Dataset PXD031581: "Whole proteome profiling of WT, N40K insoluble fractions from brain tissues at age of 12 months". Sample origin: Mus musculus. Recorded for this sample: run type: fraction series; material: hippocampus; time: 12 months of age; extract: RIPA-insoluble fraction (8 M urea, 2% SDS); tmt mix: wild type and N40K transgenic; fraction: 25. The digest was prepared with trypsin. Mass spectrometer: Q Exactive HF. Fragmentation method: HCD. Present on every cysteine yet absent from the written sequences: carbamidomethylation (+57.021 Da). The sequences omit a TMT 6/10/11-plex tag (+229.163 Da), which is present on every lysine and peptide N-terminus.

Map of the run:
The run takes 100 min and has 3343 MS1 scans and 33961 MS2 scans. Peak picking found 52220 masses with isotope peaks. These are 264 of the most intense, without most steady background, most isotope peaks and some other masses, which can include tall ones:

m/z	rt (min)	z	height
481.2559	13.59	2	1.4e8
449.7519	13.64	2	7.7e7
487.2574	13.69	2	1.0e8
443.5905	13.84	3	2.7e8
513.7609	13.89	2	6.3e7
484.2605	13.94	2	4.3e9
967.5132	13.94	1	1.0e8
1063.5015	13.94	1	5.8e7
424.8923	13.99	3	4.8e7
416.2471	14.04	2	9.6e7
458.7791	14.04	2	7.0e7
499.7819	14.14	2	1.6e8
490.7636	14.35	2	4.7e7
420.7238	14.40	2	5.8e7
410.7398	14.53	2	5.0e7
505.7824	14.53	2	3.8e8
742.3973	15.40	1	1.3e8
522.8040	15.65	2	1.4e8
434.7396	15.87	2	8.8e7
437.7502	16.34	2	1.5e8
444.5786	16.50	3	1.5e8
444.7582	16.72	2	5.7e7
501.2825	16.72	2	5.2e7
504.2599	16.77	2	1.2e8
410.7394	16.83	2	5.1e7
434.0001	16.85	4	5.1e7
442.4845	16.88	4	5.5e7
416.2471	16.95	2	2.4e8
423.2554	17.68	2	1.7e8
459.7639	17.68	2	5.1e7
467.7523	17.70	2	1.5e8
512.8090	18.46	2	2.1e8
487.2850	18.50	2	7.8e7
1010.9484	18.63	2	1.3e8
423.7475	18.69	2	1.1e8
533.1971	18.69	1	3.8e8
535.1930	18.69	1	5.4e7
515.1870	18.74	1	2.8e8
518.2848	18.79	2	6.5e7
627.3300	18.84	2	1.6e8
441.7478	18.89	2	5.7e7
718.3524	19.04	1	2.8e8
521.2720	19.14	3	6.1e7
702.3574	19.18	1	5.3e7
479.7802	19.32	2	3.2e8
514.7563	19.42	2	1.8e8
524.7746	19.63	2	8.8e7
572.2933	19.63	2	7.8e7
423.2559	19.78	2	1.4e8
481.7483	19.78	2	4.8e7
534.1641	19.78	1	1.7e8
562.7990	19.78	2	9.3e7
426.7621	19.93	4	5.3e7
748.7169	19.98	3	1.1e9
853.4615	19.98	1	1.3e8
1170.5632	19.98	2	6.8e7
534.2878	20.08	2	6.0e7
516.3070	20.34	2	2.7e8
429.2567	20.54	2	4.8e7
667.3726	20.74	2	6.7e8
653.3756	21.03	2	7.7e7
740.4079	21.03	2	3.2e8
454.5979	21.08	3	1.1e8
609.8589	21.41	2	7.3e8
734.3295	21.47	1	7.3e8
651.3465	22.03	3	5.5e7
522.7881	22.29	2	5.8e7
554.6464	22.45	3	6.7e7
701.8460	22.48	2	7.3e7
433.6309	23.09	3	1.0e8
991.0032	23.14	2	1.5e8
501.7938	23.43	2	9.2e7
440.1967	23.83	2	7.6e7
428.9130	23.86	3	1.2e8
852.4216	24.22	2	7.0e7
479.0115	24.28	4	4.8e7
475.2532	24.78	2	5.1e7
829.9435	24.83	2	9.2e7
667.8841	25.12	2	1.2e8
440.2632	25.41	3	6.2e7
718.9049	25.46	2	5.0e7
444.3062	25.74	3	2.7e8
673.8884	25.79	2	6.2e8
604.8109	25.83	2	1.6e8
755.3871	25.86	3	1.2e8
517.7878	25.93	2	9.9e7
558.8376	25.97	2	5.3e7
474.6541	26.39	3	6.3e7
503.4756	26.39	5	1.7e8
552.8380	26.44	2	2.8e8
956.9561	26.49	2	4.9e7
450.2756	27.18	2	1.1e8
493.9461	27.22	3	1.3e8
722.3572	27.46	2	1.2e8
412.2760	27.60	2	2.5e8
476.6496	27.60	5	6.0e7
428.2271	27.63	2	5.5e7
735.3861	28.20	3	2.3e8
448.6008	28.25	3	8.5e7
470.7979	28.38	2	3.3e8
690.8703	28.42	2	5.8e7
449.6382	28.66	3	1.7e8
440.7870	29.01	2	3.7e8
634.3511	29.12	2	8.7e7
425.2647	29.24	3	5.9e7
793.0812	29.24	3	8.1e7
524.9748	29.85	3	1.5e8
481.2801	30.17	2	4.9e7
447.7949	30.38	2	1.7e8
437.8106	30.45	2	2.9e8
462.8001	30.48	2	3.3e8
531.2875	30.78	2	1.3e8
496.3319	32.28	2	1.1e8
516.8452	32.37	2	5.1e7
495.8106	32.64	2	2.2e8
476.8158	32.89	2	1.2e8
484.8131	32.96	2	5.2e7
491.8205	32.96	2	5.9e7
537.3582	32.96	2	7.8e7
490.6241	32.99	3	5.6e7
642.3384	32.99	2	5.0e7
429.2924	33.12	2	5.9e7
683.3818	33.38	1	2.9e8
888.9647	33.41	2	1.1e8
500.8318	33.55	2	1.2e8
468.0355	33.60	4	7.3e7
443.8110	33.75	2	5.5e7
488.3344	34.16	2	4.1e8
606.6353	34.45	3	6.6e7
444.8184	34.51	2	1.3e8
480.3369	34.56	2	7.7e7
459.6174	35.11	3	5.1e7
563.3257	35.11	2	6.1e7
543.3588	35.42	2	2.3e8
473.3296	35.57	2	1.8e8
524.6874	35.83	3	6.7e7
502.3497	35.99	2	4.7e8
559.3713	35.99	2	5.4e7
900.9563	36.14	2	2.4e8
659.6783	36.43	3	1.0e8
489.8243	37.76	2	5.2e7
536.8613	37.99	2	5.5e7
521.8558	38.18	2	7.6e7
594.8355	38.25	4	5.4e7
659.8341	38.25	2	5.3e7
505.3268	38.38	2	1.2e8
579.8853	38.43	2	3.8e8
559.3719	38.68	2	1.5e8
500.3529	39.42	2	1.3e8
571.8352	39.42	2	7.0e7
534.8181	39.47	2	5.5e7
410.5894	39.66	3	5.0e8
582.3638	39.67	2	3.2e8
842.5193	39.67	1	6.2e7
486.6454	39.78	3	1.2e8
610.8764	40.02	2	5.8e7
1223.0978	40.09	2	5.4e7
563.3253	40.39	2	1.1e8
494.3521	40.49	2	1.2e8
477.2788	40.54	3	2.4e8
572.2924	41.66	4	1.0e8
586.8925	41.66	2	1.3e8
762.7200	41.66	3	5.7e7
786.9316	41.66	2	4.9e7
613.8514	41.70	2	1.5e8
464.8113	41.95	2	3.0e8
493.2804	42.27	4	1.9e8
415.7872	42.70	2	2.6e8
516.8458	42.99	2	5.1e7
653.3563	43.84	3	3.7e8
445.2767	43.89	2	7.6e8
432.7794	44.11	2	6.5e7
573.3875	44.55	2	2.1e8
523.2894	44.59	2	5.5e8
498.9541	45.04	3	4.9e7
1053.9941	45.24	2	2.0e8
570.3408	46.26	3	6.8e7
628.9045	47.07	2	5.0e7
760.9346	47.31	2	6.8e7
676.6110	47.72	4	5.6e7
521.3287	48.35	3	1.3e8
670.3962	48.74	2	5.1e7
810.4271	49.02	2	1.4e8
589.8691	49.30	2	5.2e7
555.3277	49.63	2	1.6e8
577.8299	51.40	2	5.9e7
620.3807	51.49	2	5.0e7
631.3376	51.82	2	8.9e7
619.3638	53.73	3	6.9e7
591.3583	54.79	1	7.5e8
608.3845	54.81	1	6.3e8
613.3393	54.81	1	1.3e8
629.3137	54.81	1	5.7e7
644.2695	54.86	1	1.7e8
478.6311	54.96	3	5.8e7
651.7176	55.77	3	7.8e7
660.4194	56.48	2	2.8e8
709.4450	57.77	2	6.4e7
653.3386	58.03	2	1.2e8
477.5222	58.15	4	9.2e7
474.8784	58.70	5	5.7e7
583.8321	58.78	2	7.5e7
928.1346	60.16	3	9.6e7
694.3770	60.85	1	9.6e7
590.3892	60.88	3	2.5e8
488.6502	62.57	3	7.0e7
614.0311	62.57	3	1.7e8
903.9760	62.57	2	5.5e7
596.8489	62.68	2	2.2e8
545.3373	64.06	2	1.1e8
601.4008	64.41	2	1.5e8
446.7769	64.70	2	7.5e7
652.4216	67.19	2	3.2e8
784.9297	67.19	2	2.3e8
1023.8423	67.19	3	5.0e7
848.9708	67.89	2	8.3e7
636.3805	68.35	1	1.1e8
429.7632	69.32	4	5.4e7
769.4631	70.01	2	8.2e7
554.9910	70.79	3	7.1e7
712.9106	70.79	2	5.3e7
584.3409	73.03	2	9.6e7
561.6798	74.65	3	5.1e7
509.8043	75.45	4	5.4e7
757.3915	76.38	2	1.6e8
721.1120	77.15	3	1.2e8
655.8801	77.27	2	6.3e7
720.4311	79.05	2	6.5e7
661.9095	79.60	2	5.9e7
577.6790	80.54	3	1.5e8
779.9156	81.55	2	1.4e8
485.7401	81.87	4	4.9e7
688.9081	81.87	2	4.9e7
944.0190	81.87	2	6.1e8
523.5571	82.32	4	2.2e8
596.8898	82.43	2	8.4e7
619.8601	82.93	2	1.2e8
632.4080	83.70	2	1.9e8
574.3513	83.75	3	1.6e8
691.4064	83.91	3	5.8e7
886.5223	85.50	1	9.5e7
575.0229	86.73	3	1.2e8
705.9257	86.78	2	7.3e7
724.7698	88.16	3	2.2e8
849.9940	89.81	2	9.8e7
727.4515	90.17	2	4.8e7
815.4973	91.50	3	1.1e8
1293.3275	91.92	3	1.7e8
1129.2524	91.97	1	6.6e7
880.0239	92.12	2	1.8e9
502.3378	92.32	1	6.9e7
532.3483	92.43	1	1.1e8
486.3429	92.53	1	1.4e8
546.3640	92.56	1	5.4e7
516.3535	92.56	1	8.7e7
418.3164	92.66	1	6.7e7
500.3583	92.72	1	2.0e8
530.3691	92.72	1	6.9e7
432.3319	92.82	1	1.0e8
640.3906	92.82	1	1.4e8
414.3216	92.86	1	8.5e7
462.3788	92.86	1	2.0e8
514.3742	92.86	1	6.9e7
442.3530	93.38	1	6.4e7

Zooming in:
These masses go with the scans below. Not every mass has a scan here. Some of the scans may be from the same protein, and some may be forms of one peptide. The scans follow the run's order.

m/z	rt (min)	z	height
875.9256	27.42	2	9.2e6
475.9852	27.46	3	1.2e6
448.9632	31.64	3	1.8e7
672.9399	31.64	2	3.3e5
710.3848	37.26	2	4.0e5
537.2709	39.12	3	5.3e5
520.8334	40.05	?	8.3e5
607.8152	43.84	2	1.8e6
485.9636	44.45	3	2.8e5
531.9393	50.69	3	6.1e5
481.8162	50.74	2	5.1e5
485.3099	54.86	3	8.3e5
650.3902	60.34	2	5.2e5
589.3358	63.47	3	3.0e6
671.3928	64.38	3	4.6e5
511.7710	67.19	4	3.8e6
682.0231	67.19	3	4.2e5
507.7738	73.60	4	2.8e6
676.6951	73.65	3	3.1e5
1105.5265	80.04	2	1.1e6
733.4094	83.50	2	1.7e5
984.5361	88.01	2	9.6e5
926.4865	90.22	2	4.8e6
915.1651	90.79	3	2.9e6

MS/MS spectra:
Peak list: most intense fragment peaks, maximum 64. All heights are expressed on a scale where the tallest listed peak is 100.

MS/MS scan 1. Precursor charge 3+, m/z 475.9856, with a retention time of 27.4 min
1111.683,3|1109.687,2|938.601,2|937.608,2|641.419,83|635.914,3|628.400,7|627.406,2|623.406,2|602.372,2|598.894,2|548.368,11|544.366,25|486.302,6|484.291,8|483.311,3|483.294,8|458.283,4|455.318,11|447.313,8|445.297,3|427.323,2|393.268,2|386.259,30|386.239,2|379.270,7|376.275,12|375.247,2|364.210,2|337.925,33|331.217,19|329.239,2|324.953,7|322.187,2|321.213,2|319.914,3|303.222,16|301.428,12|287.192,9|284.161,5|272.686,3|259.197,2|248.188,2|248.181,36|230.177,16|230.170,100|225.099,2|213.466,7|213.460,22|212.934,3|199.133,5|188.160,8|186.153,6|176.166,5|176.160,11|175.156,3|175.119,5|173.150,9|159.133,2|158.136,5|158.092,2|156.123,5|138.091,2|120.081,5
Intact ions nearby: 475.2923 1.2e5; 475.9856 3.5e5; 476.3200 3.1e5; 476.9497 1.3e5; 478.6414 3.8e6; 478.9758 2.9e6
Annotation:
376.275 → y1
447.313 → y2
544.366 → y3
272.686 → y3^2
641.419 → y4
321.213 → y4^2
548.368 → y6^2
331.217 → b1
393.268 → b3^2
623.406 → y4-H2O
303.222 → a1
230.170 → intact tag
Leading candidate: TPKPPAK (99%)

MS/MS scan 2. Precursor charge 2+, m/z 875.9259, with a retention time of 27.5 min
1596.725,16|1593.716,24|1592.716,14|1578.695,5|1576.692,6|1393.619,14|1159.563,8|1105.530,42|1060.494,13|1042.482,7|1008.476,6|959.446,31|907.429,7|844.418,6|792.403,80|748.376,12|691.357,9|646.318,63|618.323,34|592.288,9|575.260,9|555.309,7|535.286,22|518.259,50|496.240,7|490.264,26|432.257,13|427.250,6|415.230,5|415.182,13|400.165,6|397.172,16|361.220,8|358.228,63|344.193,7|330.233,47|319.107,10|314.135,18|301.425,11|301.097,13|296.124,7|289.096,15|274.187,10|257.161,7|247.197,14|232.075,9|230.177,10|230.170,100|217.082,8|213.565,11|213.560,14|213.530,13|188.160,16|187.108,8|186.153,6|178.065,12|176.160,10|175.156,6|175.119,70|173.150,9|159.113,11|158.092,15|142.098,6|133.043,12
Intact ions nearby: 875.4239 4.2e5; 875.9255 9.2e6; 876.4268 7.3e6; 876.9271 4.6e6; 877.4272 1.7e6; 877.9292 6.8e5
Annotation:
175.119 → y1
274.187 → y2
361.220 → y3
432.257 → y4
592.288 → y5
691.357 → y6
792.403 → y7
907.429 → y8
1008.476 → y9
1105.530 → y10
1393.619 → y12
358.228 → b1
518.259 → b2
646.318 → b3
844.418 → b5
959.446 → b6
1060.494 → b7
1159.563 → b8
158.092 → y1-NH3
257.161 → y2-NH3
344.193 → y3-NH3
415.230 → y4-NH3
575.260 → y5-NH3
1042.482 → b7-H2O
330.233 → a1
490.264 → a2
618.323 → a3
159.113 → internal SV-CO
187.108 → internal SV
217.082 → internal TD
232.075 → internal CA
289.096 → internal CQ
296.124 → internal PTD-H2O
301.097 → internal CAS-H2O
314.135 → internal PTD
319.107 → internal CAS
415.182 → internal PTDT
133.043 → immonium C(cam)
230.170 → intact tag
Leading candidate: QCQPTDTVCASVR (99%)

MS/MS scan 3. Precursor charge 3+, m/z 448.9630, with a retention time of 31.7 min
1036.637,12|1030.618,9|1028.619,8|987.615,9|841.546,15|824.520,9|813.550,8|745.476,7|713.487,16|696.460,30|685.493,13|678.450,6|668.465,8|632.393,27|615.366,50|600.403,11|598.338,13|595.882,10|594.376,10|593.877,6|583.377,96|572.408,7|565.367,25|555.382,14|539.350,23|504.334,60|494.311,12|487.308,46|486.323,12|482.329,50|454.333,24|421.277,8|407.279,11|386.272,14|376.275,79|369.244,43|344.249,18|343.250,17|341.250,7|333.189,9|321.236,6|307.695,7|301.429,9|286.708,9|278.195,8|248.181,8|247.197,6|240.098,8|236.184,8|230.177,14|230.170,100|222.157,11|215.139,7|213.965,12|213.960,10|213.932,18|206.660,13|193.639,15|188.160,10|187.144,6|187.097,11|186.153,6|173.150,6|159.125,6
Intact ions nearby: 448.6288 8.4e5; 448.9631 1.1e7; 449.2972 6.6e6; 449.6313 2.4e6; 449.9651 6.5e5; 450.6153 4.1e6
Annotation:
376.275 → y1
504.334 → y2
632.393 → y3
745.476 → y4
386.272 → b1
193.639 → b1^2
600.403 → b3
713.487 → b4
841.546 → b5
421.277 → b5^2
486.323 → y2-H2O
487.308 → y2-NH3
615.366 → y3-NH3
482.329 → b2-NH3
583.377 → b3-NH3
696.460 → b4-NH3
824.520 → b5-NH3
572.408 → a3
685.493 → a4
813.550 → a5
187.144 → internal LT-CO
215.139 → internal LT
230.170 → intact tag
Leading candidate: RLTLQQK (99%)

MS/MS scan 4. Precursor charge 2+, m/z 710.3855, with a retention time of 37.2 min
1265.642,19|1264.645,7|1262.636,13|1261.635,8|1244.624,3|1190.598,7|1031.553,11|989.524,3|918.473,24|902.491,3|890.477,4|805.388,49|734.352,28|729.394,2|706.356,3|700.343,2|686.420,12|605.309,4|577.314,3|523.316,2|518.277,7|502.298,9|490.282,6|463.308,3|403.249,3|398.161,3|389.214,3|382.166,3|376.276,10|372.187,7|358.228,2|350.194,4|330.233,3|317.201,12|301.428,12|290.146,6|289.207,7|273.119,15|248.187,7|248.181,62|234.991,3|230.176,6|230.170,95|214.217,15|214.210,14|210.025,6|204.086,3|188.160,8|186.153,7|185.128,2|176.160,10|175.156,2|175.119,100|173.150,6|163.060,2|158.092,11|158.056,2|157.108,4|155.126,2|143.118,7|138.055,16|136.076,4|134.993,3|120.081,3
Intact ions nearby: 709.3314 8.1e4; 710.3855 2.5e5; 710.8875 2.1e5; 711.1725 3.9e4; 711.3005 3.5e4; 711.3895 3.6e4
Annotation:
175.119 → y1
290.146 → y2
389.214 → y3
502.298 → y4
686.420 → y6
902.491 → y8
989.524 → y9
317.201 → b1
518.277 → b3
605.309 → b4
734.352 → b5
805.388 → b6
918.473 → b7
1031.553 → b8
157.108 → y1-H2O
158.092 → y1-NH3
273.119 → y2-NH3
372.187 → y3-NH3
289.207 → a1
403.249 → a2
490.282 → a3
577.314 → a4
706.356 → a5
890.477 → a7
185.128 → internal AL
230.170 → intact tag
Leading candidate: SNSSEALLVDR (99%)

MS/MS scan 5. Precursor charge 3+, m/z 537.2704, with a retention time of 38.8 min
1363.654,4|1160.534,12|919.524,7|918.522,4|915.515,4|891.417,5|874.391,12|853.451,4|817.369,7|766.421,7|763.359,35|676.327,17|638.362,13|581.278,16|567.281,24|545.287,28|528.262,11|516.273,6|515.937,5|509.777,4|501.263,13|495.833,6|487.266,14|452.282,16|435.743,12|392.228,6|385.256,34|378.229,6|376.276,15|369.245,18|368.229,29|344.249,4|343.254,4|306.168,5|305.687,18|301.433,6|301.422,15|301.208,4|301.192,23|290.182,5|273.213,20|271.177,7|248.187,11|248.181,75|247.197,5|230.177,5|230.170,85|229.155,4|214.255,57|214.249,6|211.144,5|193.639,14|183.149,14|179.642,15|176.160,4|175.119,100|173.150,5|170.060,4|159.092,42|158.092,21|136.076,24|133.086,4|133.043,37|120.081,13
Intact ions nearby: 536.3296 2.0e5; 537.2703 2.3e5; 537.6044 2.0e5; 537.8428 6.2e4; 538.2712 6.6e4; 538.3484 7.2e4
Annotation:
175.119 → y1
385.256 → y3
545.287 → y4
676.327 → y5
763.359 → y6
891.417 → y7
193.639 → b1^2
158.092 → y1-NH3
271.177 → y2-NH3
368.229 → y3-NH3
528.262 → y4-NH3
874.391 → y7-NH3
1160.534 → y9-CH4SO
515.937 → prec-CH4SO^3
133.043 → immonium C(cam)
159.092 → immonium W
230.170 → intact tag
516.273 → prec-CH4SO^3 isotope
Leading candidate: RM(+15.99)WQSMCPLR (99%)

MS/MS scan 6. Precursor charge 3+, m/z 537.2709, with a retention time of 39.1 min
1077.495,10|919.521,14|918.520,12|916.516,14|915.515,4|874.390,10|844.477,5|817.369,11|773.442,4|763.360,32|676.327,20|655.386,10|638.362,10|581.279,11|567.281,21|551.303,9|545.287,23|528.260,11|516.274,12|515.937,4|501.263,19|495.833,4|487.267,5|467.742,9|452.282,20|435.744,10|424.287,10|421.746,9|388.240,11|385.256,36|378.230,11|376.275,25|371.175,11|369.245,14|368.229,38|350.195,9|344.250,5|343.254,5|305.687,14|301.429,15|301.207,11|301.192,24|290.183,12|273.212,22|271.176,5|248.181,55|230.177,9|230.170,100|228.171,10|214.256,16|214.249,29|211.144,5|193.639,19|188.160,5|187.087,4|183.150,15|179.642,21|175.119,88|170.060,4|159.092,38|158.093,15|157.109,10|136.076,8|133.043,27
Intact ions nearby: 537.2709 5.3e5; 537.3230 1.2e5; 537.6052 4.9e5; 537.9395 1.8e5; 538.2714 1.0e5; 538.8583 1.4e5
The same precursor as scan 5 and at about the same time. Recurring here: that scan's b1^2, y1, y3, y4, y5 and y6.
Annotation:
175.119 → y1
385.256 → y3
545.287 → y4
676.327 → y5
763.360 → y6
1077.495 → y8
193.639 → b1^2
467.742 → b5^2
157.109 → y1-H2O
158.093 → y1-NH3
271.176 → y2-NH3
368.229 → y3-NH3
528.260 → y4-NH3
874.390 → y7-NH3
655.386 → b3-CH4SO
515.937 → prec-CH4SO^3
371.175 → internal CPL
133.043 → immonium C(cam)
159.092 → immonium W
230.170 → intact tag
Leading candidate: RM(+15.99)WQSMCPLR (99%)

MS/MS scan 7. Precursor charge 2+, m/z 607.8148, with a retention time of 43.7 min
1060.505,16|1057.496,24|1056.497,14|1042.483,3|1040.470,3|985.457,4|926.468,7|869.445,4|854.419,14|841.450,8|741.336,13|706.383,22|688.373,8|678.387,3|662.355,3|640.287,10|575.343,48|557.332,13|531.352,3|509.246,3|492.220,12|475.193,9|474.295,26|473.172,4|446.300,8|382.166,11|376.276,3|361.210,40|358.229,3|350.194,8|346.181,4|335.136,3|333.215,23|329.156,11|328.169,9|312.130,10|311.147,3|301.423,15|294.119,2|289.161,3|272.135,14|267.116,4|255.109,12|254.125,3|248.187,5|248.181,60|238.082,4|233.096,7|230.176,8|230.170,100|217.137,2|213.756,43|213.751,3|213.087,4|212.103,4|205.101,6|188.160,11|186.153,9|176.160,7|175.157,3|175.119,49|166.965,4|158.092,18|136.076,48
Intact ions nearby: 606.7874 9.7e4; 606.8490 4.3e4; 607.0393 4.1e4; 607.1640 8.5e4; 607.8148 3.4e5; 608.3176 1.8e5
Annotation:
175.119 → y1
289.161 → y2
346.181 → y3
509.246 → y4
640.287 → y5
741.336 → y6
854.419 → y7
361.210 → b1
474.295 → b2
575.343 → b3
706.383 → b4
869.445 → b5
926.468 → b6
158.092 → y1-NH3
272.135 → y2-NH3
329.156 → y3-NH3
492.220 → y4-NH3
312.130 → y5-NH3^2
557.332 → b3-H2O
688.373 → b4-H2O
333.215 → a1
446.300 → a2
678.387 → a4
841.450 → a5
205.101 → internal TM-CO
233.096 → internal TM
335.136 → internal YGN
136.076 → immonium Y
230.170 → intact tag
Leading candidate: MITMYGNR (99%)

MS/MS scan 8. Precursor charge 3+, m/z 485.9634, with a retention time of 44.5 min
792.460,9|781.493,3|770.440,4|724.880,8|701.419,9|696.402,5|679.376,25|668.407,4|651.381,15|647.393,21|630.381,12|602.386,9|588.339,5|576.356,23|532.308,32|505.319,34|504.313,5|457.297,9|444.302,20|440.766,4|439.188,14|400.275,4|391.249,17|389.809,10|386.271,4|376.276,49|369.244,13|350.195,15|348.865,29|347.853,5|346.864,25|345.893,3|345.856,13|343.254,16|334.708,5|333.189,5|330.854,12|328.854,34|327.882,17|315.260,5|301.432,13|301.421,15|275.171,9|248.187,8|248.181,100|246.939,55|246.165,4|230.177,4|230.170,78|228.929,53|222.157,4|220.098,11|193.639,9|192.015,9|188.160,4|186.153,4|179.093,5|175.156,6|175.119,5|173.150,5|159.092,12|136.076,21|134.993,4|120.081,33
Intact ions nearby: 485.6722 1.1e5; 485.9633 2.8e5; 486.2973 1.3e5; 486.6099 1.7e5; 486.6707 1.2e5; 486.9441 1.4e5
Annotation:
376.276 → y1
505.319 → y2
576.356 → y3
647.393 → y4
386.271 → b1
193.639 → b1^2
275.171 → b2^2
696.402 → b3
440.766 → b5^2
532.308 → b2-NH3
679.376 → b3-NH3
792.460 → b4-NH3
668.407 → a3
120.081 → immonium F
136.076 → immonium Y
230.170 → intact tag
Leading candidate: RYFIAAEK (99%)

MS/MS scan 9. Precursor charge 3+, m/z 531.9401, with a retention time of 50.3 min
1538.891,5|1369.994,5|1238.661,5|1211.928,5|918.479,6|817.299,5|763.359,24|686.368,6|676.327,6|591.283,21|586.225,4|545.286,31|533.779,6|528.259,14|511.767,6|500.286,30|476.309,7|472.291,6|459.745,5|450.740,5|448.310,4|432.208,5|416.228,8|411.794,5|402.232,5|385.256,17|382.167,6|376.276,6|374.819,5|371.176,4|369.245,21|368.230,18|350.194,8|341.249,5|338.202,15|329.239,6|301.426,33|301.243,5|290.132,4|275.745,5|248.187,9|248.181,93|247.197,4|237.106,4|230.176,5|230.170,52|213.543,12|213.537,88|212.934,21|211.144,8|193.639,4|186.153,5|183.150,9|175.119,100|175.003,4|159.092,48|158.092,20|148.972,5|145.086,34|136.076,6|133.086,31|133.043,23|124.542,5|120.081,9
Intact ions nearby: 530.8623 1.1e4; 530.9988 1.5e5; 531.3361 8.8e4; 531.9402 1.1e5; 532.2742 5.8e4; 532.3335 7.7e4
Against scan 5, the neutral mass is about 15.99 Da lighter. The peaks in common include that scan's b1^2, y1, y3, y4, y5 and y6.
Annotation:
175.119 → y1
385.256 → y3
545.286 → y4
676.327 → y5
763.359 → y6
193.639 → b1^2
416.228 → b4^2
918.479 → b5
459.745 → b5^2
158.092 → y1-NH3
368.230 → y3-NH3
528.259 → y4-NH3
500.286 → b2-NH3
686.368 → b3-NH3
450.740 → b5-H2O^2
371.176 → internal CPL
133.043 → immonium C(cam)
159.092 → immonium W
230.170 → intact tag
Leading candidate: RMWQSMCPLR (99%)

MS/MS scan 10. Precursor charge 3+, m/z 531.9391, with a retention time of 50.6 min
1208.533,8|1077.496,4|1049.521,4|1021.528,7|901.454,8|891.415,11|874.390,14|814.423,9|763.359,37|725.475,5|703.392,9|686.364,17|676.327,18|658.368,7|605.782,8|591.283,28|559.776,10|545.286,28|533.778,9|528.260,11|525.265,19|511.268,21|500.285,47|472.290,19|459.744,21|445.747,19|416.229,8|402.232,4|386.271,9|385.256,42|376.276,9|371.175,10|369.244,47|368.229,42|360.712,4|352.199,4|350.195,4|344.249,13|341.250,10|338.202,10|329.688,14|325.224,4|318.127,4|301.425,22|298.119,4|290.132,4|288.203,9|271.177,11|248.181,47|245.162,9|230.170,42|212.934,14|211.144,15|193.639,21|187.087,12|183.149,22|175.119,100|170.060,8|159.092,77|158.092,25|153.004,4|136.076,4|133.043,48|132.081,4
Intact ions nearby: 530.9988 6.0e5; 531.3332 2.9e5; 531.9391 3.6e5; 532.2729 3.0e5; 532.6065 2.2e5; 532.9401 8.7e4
Same precursor as scan 9 and at about the same time. Recurring here: scan 9's b1^2, b4^2, b5^2, y1, y3, y4, y5 and y6.
Annotation:
175.119 → y1
288.203 → y2
385.256 → y3
545.286 → y4
676.327 → y5
763.359 → y6
891.415 → y7
1077.496 → y8
1208.533 → y9
386.271 → b1
193.639 → b1^2
703.392 → b3
352.199 → b3^2
416.229 → b4^2
459.744 → b5^2
1049.521 → b6
525.265 → b6^2
158.092 → y1-NH3
271.177 → y2-NH3
368.229 → y3-NH3
528.260 → y4-NH3
874.390 → y7-NH3
500.285 → b2-NH3
686.364 → b3-NH3
814.423 → b4-NH3
901.454 → b5-NH3
1021.528 → a6
183.149 → internal PL-CO
211.144 → internal PL
290.132 → internal MW-CO
318.127 → internal MW
371.175 → internal CPL
133.043 → immonium C(cam)
159.092 → immonium W
230.170 → intact tag
Leading candidate: RMWQSMCPLR (99%)

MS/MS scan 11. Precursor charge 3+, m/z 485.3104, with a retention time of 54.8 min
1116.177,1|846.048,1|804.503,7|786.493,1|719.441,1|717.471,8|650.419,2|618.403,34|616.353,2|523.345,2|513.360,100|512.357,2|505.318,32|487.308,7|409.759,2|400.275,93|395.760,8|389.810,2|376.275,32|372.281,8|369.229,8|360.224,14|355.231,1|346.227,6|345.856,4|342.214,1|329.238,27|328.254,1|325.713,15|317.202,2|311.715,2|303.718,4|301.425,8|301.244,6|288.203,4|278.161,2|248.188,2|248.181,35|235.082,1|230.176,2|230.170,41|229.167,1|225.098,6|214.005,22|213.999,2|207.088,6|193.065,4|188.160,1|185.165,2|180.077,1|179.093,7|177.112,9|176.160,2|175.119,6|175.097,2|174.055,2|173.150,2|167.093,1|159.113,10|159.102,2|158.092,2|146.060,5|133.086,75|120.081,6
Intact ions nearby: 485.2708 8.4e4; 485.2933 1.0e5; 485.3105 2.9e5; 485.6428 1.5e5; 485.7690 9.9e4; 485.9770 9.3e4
Annotation:
376.275 → y1
505.318 → y2
618.403 → y3
717.471 → y4
804.503 → y5
329.238 → b1
400.275 → b2
513.360 → b3
650.419 → b4
325.713 → b4^2
369.229 → b5^2
487.308 → y2-H2O
786.493 → y5-H2O
719.441 → b5-H2O
360.224 → b5-H2O^2
409.759 → b6-H2O^2
301.244 → a1
372.281 → a2
207.088 → internal HS-H2O
225.098 → internal HS
230.170 → intact tag
Leading candidate: VAIHSVLEK (99%)

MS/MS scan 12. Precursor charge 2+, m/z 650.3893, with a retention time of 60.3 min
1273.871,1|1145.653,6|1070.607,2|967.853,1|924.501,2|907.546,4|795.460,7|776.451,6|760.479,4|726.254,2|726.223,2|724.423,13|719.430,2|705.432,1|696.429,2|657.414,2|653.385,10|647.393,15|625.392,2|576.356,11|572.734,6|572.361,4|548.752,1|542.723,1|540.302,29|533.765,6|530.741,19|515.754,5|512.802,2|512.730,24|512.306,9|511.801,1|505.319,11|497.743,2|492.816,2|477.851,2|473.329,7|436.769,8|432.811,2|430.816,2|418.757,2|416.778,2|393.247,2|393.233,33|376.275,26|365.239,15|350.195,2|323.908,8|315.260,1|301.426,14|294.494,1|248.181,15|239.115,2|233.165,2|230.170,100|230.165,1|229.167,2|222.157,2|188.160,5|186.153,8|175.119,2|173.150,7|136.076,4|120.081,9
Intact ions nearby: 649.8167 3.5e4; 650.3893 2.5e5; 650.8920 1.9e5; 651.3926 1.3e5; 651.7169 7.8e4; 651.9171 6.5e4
Compared with scan 8, this peptide measures about 156.10 Da lighter. The peaks in common include scan 8's y1, y2, y3 and y4. Shifted by that mass: that scan's b3 to 540.302 (b2 here).
Annotation:
376.275 → y1
505.319 → y2
576.356 → y3
647.393 → y4
760.479 → y5
907.546 → y6
393.233 → b1
540.302 → b2
653.385 → b3
724.423 → b4
795.460 → b5
924.501 → b6
365.239 → a1
512.306 → a2
625.392 → a3
696.429 → a4
120.081 → immonium F
136.076 → immonium Y
230.170 → intact tag
Leading candidate: YFIAAEK (99%)
Probably co-isolated: TLQFGHM(+15.99)SVTVEK/3 at m/z 651.03, with b3 572.361, y4 705.432, b4 719.430, b5 776.451

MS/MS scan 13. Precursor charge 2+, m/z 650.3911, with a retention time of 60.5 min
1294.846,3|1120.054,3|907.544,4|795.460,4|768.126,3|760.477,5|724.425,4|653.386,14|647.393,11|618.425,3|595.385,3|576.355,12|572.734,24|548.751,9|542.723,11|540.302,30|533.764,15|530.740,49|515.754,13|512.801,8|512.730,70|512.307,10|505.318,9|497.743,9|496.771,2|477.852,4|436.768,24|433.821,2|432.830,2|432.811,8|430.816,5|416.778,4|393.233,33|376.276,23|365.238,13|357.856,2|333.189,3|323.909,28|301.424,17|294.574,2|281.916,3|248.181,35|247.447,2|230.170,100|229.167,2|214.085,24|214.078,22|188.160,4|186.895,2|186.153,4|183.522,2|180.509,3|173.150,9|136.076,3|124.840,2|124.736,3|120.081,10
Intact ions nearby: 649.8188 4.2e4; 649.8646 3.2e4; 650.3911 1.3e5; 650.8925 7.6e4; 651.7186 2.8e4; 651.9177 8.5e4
The same precursor as scan 12 and at about the same time. Recurring here: that scan's b4, b5, y1, y2, y3, y4, y5 and y6.
Annotation:
376.276 → y1
505.318 → y2
576.355 → y3
647.393 → y4
760.477 → y5
907.544 → y6
393.233 → b1
540.302 → b2
653.386 → b3
724.425 → b4
795.460 → b5
365.238 → a1
512.307 → a2
120.081 → immonium F
136.076 → immonium Y
230.170 → intact tag
Leading candidate: YFIAAEK (99%)

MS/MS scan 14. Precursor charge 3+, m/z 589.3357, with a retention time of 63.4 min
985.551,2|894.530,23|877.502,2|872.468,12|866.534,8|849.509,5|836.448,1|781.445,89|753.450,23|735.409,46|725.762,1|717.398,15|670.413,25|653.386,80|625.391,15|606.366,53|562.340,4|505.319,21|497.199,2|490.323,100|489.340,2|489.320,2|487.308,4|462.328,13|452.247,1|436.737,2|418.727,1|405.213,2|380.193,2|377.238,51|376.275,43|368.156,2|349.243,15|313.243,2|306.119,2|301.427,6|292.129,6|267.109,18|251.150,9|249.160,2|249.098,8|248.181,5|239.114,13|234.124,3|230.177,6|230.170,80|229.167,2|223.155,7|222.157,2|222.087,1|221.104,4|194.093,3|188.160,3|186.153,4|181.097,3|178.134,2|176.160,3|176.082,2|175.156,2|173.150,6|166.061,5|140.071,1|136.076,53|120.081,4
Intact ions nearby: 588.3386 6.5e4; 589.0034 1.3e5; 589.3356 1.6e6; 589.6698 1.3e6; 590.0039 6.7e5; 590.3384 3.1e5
Annotation:
376.275 → y1
505.319 → y2
606.366 → y3
735.409 → y4
872.468 → y5
436.737 → y5^2
985.551 → y6
377.238 → b1
490.323 → b2
653.386 → b3
781.445 → b4
894.530 → b5
487.308 → y2-H2O
717.398 → y4-H2O
877.502 → b5-NH3
349.243 → a1
462.328 → a2
625.391 → a3
753.450 → a4
866.534 → a5
223.155 → internal LH-CO
239.114 → internal HE-CO
249.098 → internal HE-H2O
251.150 → internal LH
267.109 → internal HE
292.129 → internal YQ
368.156 → internal HET
380.193 → internal LHE
405.213 → internal LYQ
497.199 → internal HETE
120.081 → immonium F
136.076 → immonium Y
230.170 → intact tag
Leading candidate: FLYQLHETEK (99%)

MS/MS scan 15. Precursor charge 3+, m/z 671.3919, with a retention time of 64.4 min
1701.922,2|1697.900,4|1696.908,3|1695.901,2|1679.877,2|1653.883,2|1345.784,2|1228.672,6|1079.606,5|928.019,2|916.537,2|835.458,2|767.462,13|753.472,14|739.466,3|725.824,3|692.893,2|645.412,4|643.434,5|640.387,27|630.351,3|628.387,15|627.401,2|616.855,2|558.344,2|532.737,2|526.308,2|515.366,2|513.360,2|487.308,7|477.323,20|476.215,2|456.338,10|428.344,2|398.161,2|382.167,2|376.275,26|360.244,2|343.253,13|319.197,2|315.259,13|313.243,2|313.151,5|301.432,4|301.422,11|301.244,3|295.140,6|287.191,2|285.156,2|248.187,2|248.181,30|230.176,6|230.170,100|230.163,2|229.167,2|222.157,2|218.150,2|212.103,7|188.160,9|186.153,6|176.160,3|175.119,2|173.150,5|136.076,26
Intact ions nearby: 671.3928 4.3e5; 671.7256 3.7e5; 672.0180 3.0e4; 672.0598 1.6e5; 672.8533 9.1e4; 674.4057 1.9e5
Annotation:
376.275 → y1
477.323 → y2
640.387 → y3
753.472 → y4
916.537 → y5
1228.672 → y8
692.893 → y9^2
835.458 → y12^2
343.253 → b1
456.338 → b2
513.360 → b3
628.387 → b4
630.351 → b9^2
230.163 → y2-H2O^2
767.462 → b5-NH3
1079.606 → b8-NH3
315.259 → a1
428.344 → a2
212.103 → internal PN
295.140 → internal PNT-H2O
313.151 → internal PNT
476.215 → internal PNTY
136.076 → immonium Y
230.170 → intact tag
Leading candidate: LIGDRPNTYIYTK (99%)

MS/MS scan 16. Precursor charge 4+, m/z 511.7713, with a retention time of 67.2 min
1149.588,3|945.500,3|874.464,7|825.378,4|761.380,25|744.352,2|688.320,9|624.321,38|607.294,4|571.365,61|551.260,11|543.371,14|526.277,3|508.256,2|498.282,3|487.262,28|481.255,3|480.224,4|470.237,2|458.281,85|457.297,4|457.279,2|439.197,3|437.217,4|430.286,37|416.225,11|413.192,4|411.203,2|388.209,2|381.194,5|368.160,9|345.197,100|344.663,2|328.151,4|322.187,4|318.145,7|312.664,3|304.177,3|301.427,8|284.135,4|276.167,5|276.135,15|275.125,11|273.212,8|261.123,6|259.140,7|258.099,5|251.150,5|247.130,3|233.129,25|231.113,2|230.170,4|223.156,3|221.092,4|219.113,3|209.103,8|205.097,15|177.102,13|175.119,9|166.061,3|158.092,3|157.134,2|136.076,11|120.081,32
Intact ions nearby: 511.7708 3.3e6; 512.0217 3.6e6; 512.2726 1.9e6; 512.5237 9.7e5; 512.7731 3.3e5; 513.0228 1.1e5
Annotation:
175.119 → y1
276.167 → y2
480.224 → y4
551.260 → y5
276.135 → y5^2
688.320 → y6
344.663 → y6^2
825.378 → y7
413.192 → y7^2
607.294 → y11^2
345.197 → b1
458.281 → b2
571.365 → b3
158.092 → y1-NH3
259.140 → y2-NH3
416.225 → y4-CH4SO
487.262 → y5-CH4SO
624.321 → y6-CH4SO
312.664 → y6-CH4SO^2
761.380 → y7-CH4SO
381.194 → y7-CH4SO^2
874.464 → y8-CH4SO
945.500 → y9-CH4SO
1149.588 → y11-CH4SO
430.286 → a2
543.371 → a3
177.102 → internal GF-CO
205.097 → internal GF
209.103 → internal HA
219.113 → internal FA
221.092 → internal YG
223.156 → internal IH-CO
233.129 → internal PY-CO
247.130 → internal HH-CO
251.150 → internal IH
261.123 → internal PY
275.125 → internal HH
318.145 → internal PYG
322.187 → internal AIH
368.160 → internal YGF
388.209 → internal IHH
439.197 → internal YGFA
120.081 → immonium F
136.076 → immonium Y
230.170 → intact tag
Leading candidate: DLLPYGFAIHHAGM(+15.99)TR (99%)

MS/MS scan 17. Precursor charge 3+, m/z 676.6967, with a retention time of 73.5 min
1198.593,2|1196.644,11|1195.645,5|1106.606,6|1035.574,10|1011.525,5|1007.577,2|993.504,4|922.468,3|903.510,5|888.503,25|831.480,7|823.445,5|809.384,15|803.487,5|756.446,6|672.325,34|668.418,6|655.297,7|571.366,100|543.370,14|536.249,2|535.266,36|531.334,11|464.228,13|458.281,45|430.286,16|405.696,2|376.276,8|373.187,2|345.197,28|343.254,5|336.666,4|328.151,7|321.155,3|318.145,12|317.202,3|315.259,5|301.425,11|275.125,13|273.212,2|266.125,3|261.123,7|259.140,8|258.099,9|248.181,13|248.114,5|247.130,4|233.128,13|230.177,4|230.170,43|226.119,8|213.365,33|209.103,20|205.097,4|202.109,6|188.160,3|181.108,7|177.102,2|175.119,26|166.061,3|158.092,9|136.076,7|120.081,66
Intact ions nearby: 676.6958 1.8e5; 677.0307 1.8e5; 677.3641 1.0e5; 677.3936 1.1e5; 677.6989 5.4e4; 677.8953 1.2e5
Compared with scan 16, this peptide measures about 15.99 Da lighter. Shared peaks include scan 16's b1, b2, b3 and y1. Shifted by that mass, divided by the ion's charge: that scan's y4 to 464.228, y5 to 535.266, y6 to 672.325, y6^2 to 336.666, y7 to 809.384.
Annotation:
175.119 → y1
464.228 → y4
535.266 → y5
672.325 → y6
336.666 → y6^2
809.384 → y7
922.468 → y8
993.504 → y9
345.197 → b1
458.281 → b2
571.366 → b3
668.418 → b4
831.480 → b5
888.503 → b6
1035.574 → b7
1106.606 → b8
158.092 → y1-NH3
259.140 → y2-NH3
655.297 → y6-NH3
328.151 → y6-NH3^2
317.202 → a1
430.286 → a2
543.370 → a3
803.487 → a5
1007.577 → a7
177.102 → internal GF-CO
181.108 → internal HA-CO
205.097 → internal GF
209.103 → internal HA
233.128 → internal PY-CO
247.130 → internal HH-CO
261.123 → internal PY
266.125 → internal HAG
275.125 → internal HH
318.145 → internal PYG
536.249 → internal PYGFA
120.081 → immonium F
136.076 → immonium Y
230.170 → intact tag
Leading candidate: DLLPYGFAIHHAGMTR (99%)

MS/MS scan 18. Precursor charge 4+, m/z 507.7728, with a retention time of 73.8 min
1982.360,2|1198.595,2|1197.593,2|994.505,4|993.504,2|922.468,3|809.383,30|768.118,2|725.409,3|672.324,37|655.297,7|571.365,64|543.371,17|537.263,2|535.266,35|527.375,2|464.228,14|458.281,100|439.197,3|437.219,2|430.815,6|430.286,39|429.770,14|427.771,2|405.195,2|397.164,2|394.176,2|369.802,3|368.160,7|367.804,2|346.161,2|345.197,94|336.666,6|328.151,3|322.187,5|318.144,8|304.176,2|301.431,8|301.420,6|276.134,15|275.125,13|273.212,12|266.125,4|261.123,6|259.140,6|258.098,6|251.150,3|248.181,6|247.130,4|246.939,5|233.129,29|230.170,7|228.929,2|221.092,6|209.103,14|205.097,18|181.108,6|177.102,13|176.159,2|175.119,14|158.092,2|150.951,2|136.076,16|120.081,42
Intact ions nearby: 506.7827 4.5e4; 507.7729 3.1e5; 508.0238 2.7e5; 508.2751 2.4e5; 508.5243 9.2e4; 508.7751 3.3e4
Same neutral mass as scan 17, at another charge and at about the same time. The peaks in common include that scan's y1, y4, y5, y6, y6^2, y7, y8 and y9.
Annotation:
175.119 → y1
464.228 → y4
535.266 → y5
672.324 → y6
336.666 → y6^2
809.383 → y7
405.195 → y7^2
922.468 → y8
993.504 → y9
1197.593 → y11
345.197 → b1
458.281 → b2
571.365 → b3
158.092 → y1-NH3
259.140 → y2-NH3
655.297 → y6-NH3
328.151 → y6-NH3^2
430.286 → a2
543.371 → a3
177.102 → internal GF-CO
181.108 → internal HA-CO
205.097 → internal GF
209.103 → internal HA
221.092 → internal YG
233.129 → internal PY-CO
247.130 → internal HH-CO
251.150 → internal IH
261.123 → internal PY
266.125 → internal HAG
275.125 → internal HH
276.134 → internal GFA
318.144 → internal PYG
322.187 → internal AIH
346.161 → internal HHA
368.160 → internal YGF
397.164 → internal HAGM
439.197 → internal YGFA
120.081 → immonium F
136.076 → immonium Y
230.170 → intact tag
1198.595 → y11 isotope
Leading candidate: DLLPYGFAIHHAGMTR (99%)

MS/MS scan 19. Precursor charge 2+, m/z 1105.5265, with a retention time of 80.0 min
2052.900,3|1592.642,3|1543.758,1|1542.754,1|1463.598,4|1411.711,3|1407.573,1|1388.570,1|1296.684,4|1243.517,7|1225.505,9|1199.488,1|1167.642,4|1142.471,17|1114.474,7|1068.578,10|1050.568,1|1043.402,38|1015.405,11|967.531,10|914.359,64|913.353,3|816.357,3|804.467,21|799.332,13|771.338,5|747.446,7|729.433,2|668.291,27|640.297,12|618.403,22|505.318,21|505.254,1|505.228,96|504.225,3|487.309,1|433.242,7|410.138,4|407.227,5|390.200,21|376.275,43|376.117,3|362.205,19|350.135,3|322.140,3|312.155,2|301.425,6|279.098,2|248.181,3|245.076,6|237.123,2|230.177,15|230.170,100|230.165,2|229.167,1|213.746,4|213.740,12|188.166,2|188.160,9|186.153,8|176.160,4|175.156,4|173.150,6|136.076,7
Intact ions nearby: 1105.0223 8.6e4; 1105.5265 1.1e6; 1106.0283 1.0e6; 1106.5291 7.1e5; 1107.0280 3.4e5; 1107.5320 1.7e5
Annotation:
376.275 → y1
505.318 → y2
618.403 → y3
747.446 → y4
804.467 → y5
967.531 → y6
1068.578 → y7
1167.642 → y8
1296.684 → y9
1411.711 → y10
1542.754 → y11
390.200 → b1
505.228 → b2
668.291 → b3
799.332 → b4
914.359 → b5
1043.402 → b6
1142.471 → b7
1243.517 → b8
1463.598 → b10
1592.642 → b11
487.309 → y2-H2O
729.433 → y4-H2O
1050.568 → y7-H2O
1225.505 → b8-H2O
1388.570 → b9-H2O
362.205 → a1
640.297 → a3
771.338 → a4
1015.405 → a6
1114.474 → a7
245.076 → internal DE
279.098 → internal DY
322.140 → internal TYG
350.135 → internal YGE
376.117 → internal MDE
410.138 → internal DYM
136.076 → immonium Y
230.170 → intact tag
1543.758 → y11 isotope
Leading candidate: CDYMDEVTYGELEK (99%)

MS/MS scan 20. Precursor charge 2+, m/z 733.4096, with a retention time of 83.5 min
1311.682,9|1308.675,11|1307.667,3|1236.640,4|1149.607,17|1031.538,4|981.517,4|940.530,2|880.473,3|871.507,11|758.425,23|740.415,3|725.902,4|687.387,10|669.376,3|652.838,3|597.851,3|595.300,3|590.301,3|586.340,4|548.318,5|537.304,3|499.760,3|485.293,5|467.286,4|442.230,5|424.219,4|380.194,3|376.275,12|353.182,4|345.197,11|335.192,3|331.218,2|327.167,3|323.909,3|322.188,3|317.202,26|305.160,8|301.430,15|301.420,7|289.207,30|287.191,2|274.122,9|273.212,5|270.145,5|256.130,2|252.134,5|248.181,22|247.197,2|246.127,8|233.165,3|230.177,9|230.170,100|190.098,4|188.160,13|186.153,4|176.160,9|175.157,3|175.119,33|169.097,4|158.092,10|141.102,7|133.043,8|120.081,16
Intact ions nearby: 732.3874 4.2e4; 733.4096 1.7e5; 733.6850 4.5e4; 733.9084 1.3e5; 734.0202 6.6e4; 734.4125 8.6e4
Annotation:
175.119 → y1
322.188 → y2
595.300 → y4
880.473 → y7
981.517 → y8
1149.607 → y10
317.202 → b1
485.293 → b3
586.340 → b4
687.387 → b5
758.425 → b6
871.507 → b7
1031.538 → b8
158.092 → y1-NH3
305.160 → y2-NH3
467.286 → b3-H2O
669.376 → b5-H2O
740.415 → b6-H2O
289.207 → a1
252.134 → internal PAT-H2O
270.145 → internal PAT
442.230 → internal PATTA
120.081 → immonium F
133.043 → immonium C(cam)
230.170 → intact tag
Leading candidate: SPATTALCLFR (99%)

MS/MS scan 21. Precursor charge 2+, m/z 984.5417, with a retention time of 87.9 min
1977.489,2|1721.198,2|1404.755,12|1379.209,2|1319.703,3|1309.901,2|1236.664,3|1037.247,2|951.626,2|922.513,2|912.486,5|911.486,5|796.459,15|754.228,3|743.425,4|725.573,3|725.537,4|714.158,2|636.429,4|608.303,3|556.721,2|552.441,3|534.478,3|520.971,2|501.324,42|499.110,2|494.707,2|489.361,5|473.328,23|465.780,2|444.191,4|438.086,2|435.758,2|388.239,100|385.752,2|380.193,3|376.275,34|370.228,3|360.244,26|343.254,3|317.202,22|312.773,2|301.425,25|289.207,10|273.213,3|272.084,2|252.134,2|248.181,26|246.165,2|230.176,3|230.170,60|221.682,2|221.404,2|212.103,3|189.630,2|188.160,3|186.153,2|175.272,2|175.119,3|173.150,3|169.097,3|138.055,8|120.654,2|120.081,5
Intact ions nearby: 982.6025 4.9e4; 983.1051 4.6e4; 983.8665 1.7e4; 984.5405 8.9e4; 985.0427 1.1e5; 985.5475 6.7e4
Annotation:
376.275 → y1
489.361 → y2
636.429 → y3
796.459 → y4
911.486 → y5
317.202 → b1
388.239 → b2
501.324 → b3
370.228 → b2-H2O
289.207 → a1
360.244 → a2
473.328 → a3
169.097 → internal PA
444.191 → internal PAM(+15.99)Q
120.081 → immonium F
230.170 → intact tag
912.486 → y5 isotope
Leading candidate: SAIPAM(+15.99)QLDCFIK (99%)

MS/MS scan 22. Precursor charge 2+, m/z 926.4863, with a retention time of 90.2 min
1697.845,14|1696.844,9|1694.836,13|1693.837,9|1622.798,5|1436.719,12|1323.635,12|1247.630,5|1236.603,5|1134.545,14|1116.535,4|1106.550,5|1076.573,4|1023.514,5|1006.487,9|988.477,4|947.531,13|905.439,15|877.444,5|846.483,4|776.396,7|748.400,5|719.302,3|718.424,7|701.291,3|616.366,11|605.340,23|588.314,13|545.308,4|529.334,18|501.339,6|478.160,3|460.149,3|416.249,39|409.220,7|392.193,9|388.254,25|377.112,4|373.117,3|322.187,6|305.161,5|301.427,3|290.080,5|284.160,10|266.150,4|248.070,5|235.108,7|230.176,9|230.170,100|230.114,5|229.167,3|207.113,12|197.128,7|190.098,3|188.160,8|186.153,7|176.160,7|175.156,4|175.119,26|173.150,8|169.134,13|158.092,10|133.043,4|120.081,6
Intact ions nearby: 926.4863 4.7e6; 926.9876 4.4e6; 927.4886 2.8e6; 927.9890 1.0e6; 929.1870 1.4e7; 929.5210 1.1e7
Annotation:
175.119 → y1
322.187 → y2
409.220 → y3
605.340 → y5
718.424 → y6
846.483 → y7
947.531 → y8
1076.573 → y9
1236.603 → y10
1323.635 → y11
1436.719 → y12
416.249 → b1
529.334 → b2
616.366 → b3
776.396 → b4
905.439 → b5
1006.487 → b6
1134.545 → b7
1247.630 → b8
158.092 → y1-NH3
305.161 → y2-NH3
392.193 → y3-NH3
588.314 → y5-NH3
988.477 → b6-H2O
1116.535 → b7-H2O
388.254 → a1
501.339 → a2
748.400 → a4
877.444 → a5
1106.550 → a7
169.134 → internal PV-CO
197.128 → internal PV
207.113 → internal SF-CO
230.114 → internal TQ
235.108 → internal SF
248.070 → internal SC
266.150 → internal PVS-H2O
284.160 → internal PVS
290.080 → internal CE
377.112 → internal SCE
478.160 → internal SCET
120.081 → immonium F
133.043 → immonium C(cam)
230.170 → intact tag
Leading candidate: WLSCETQLPVSFR (99%)

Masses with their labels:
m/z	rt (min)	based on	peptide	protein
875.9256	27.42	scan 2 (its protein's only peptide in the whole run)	QCQPTDTVCASVR	Ly6h (rests on one peptide)
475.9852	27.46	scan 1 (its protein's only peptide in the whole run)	TPKPPAK	Nolc1 (rests on one peptide)
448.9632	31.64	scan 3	RLTLQQK	Snrnp200 (or a close relative)
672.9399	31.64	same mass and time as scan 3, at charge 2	RLTLQQK	Snrnp200 (or a close relative)
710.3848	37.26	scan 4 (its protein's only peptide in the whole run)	SNSSEALLVDR	Ccdc120 (rests on one peptide)
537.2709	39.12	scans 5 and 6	RM(+15.99)WQSMCPLR	Snrnp200
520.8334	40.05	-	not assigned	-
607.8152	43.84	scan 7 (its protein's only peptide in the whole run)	MITMYGNR	Xpo7 (rests on one peptide)
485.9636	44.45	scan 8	RYFIAAEK	Hephl1
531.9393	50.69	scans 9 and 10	RMWQSMCPLR	Snrnp200
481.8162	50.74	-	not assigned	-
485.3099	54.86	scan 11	VAIHSVLEK	Plxnc1
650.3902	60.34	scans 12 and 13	YFIAAEK	Hephl1
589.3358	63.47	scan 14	FLYQLHETEK	Snrnp200
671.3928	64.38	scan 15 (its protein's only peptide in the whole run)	LIGDRPNTYIYTK	Far1 (rests on one peptide)
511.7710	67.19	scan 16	DLLPYGFAIHHAGM(+15.99)TR	Snrnp200
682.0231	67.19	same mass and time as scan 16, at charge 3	DLLPYGFAIHHAGM(+15.99)TR	Snrnp200
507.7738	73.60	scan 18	DLLPYGFAIHHAGMTR	Snrnp200
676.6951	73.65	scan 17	DLLPYGFAIHHAGMTR	Snrnp200
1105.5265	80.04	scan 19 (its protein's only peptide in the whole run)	CDYMDEVTYGELEK	Hnrnpul2 (rests on one peptide)
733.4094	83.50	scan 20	SPATTALCLFR	Plxnc1
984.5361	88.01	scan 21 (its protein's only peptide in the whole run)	SAIPAM(+15.99)QLDCFIK	Pef1 (rests on one peptide)
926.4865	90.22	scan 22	WLSCETQLPVSFR	Snrnp200
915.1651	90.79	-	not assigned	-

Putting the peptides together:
- Scans 3, 5, 6, 9, 10, 14, 16, 17, 18 and 22: 5 peptides of U5 small nuclear ribonucleoprotein 200 kDa helicase (Snrnp200, Q6P4T2). These scans cover residues 359-368, 776-791, 1121-1130, 1275-1287 and 2081-2087 of its 2136 residues. 1 of the peptides could also come from a close relative.
- Scans 8, 12 and 13: 2 peptides of Ferroxidase HEPHL1 (Hephl1, Q3V1H3). These scans cover residues 380-387 of its 1159 residues.
- Scans 11 and 20: 2 peptides of Plexin-C1 (Plxnc1, Q9QZC2). These scans cover residues 322-332 and 1365-1373 of its 1574 residues.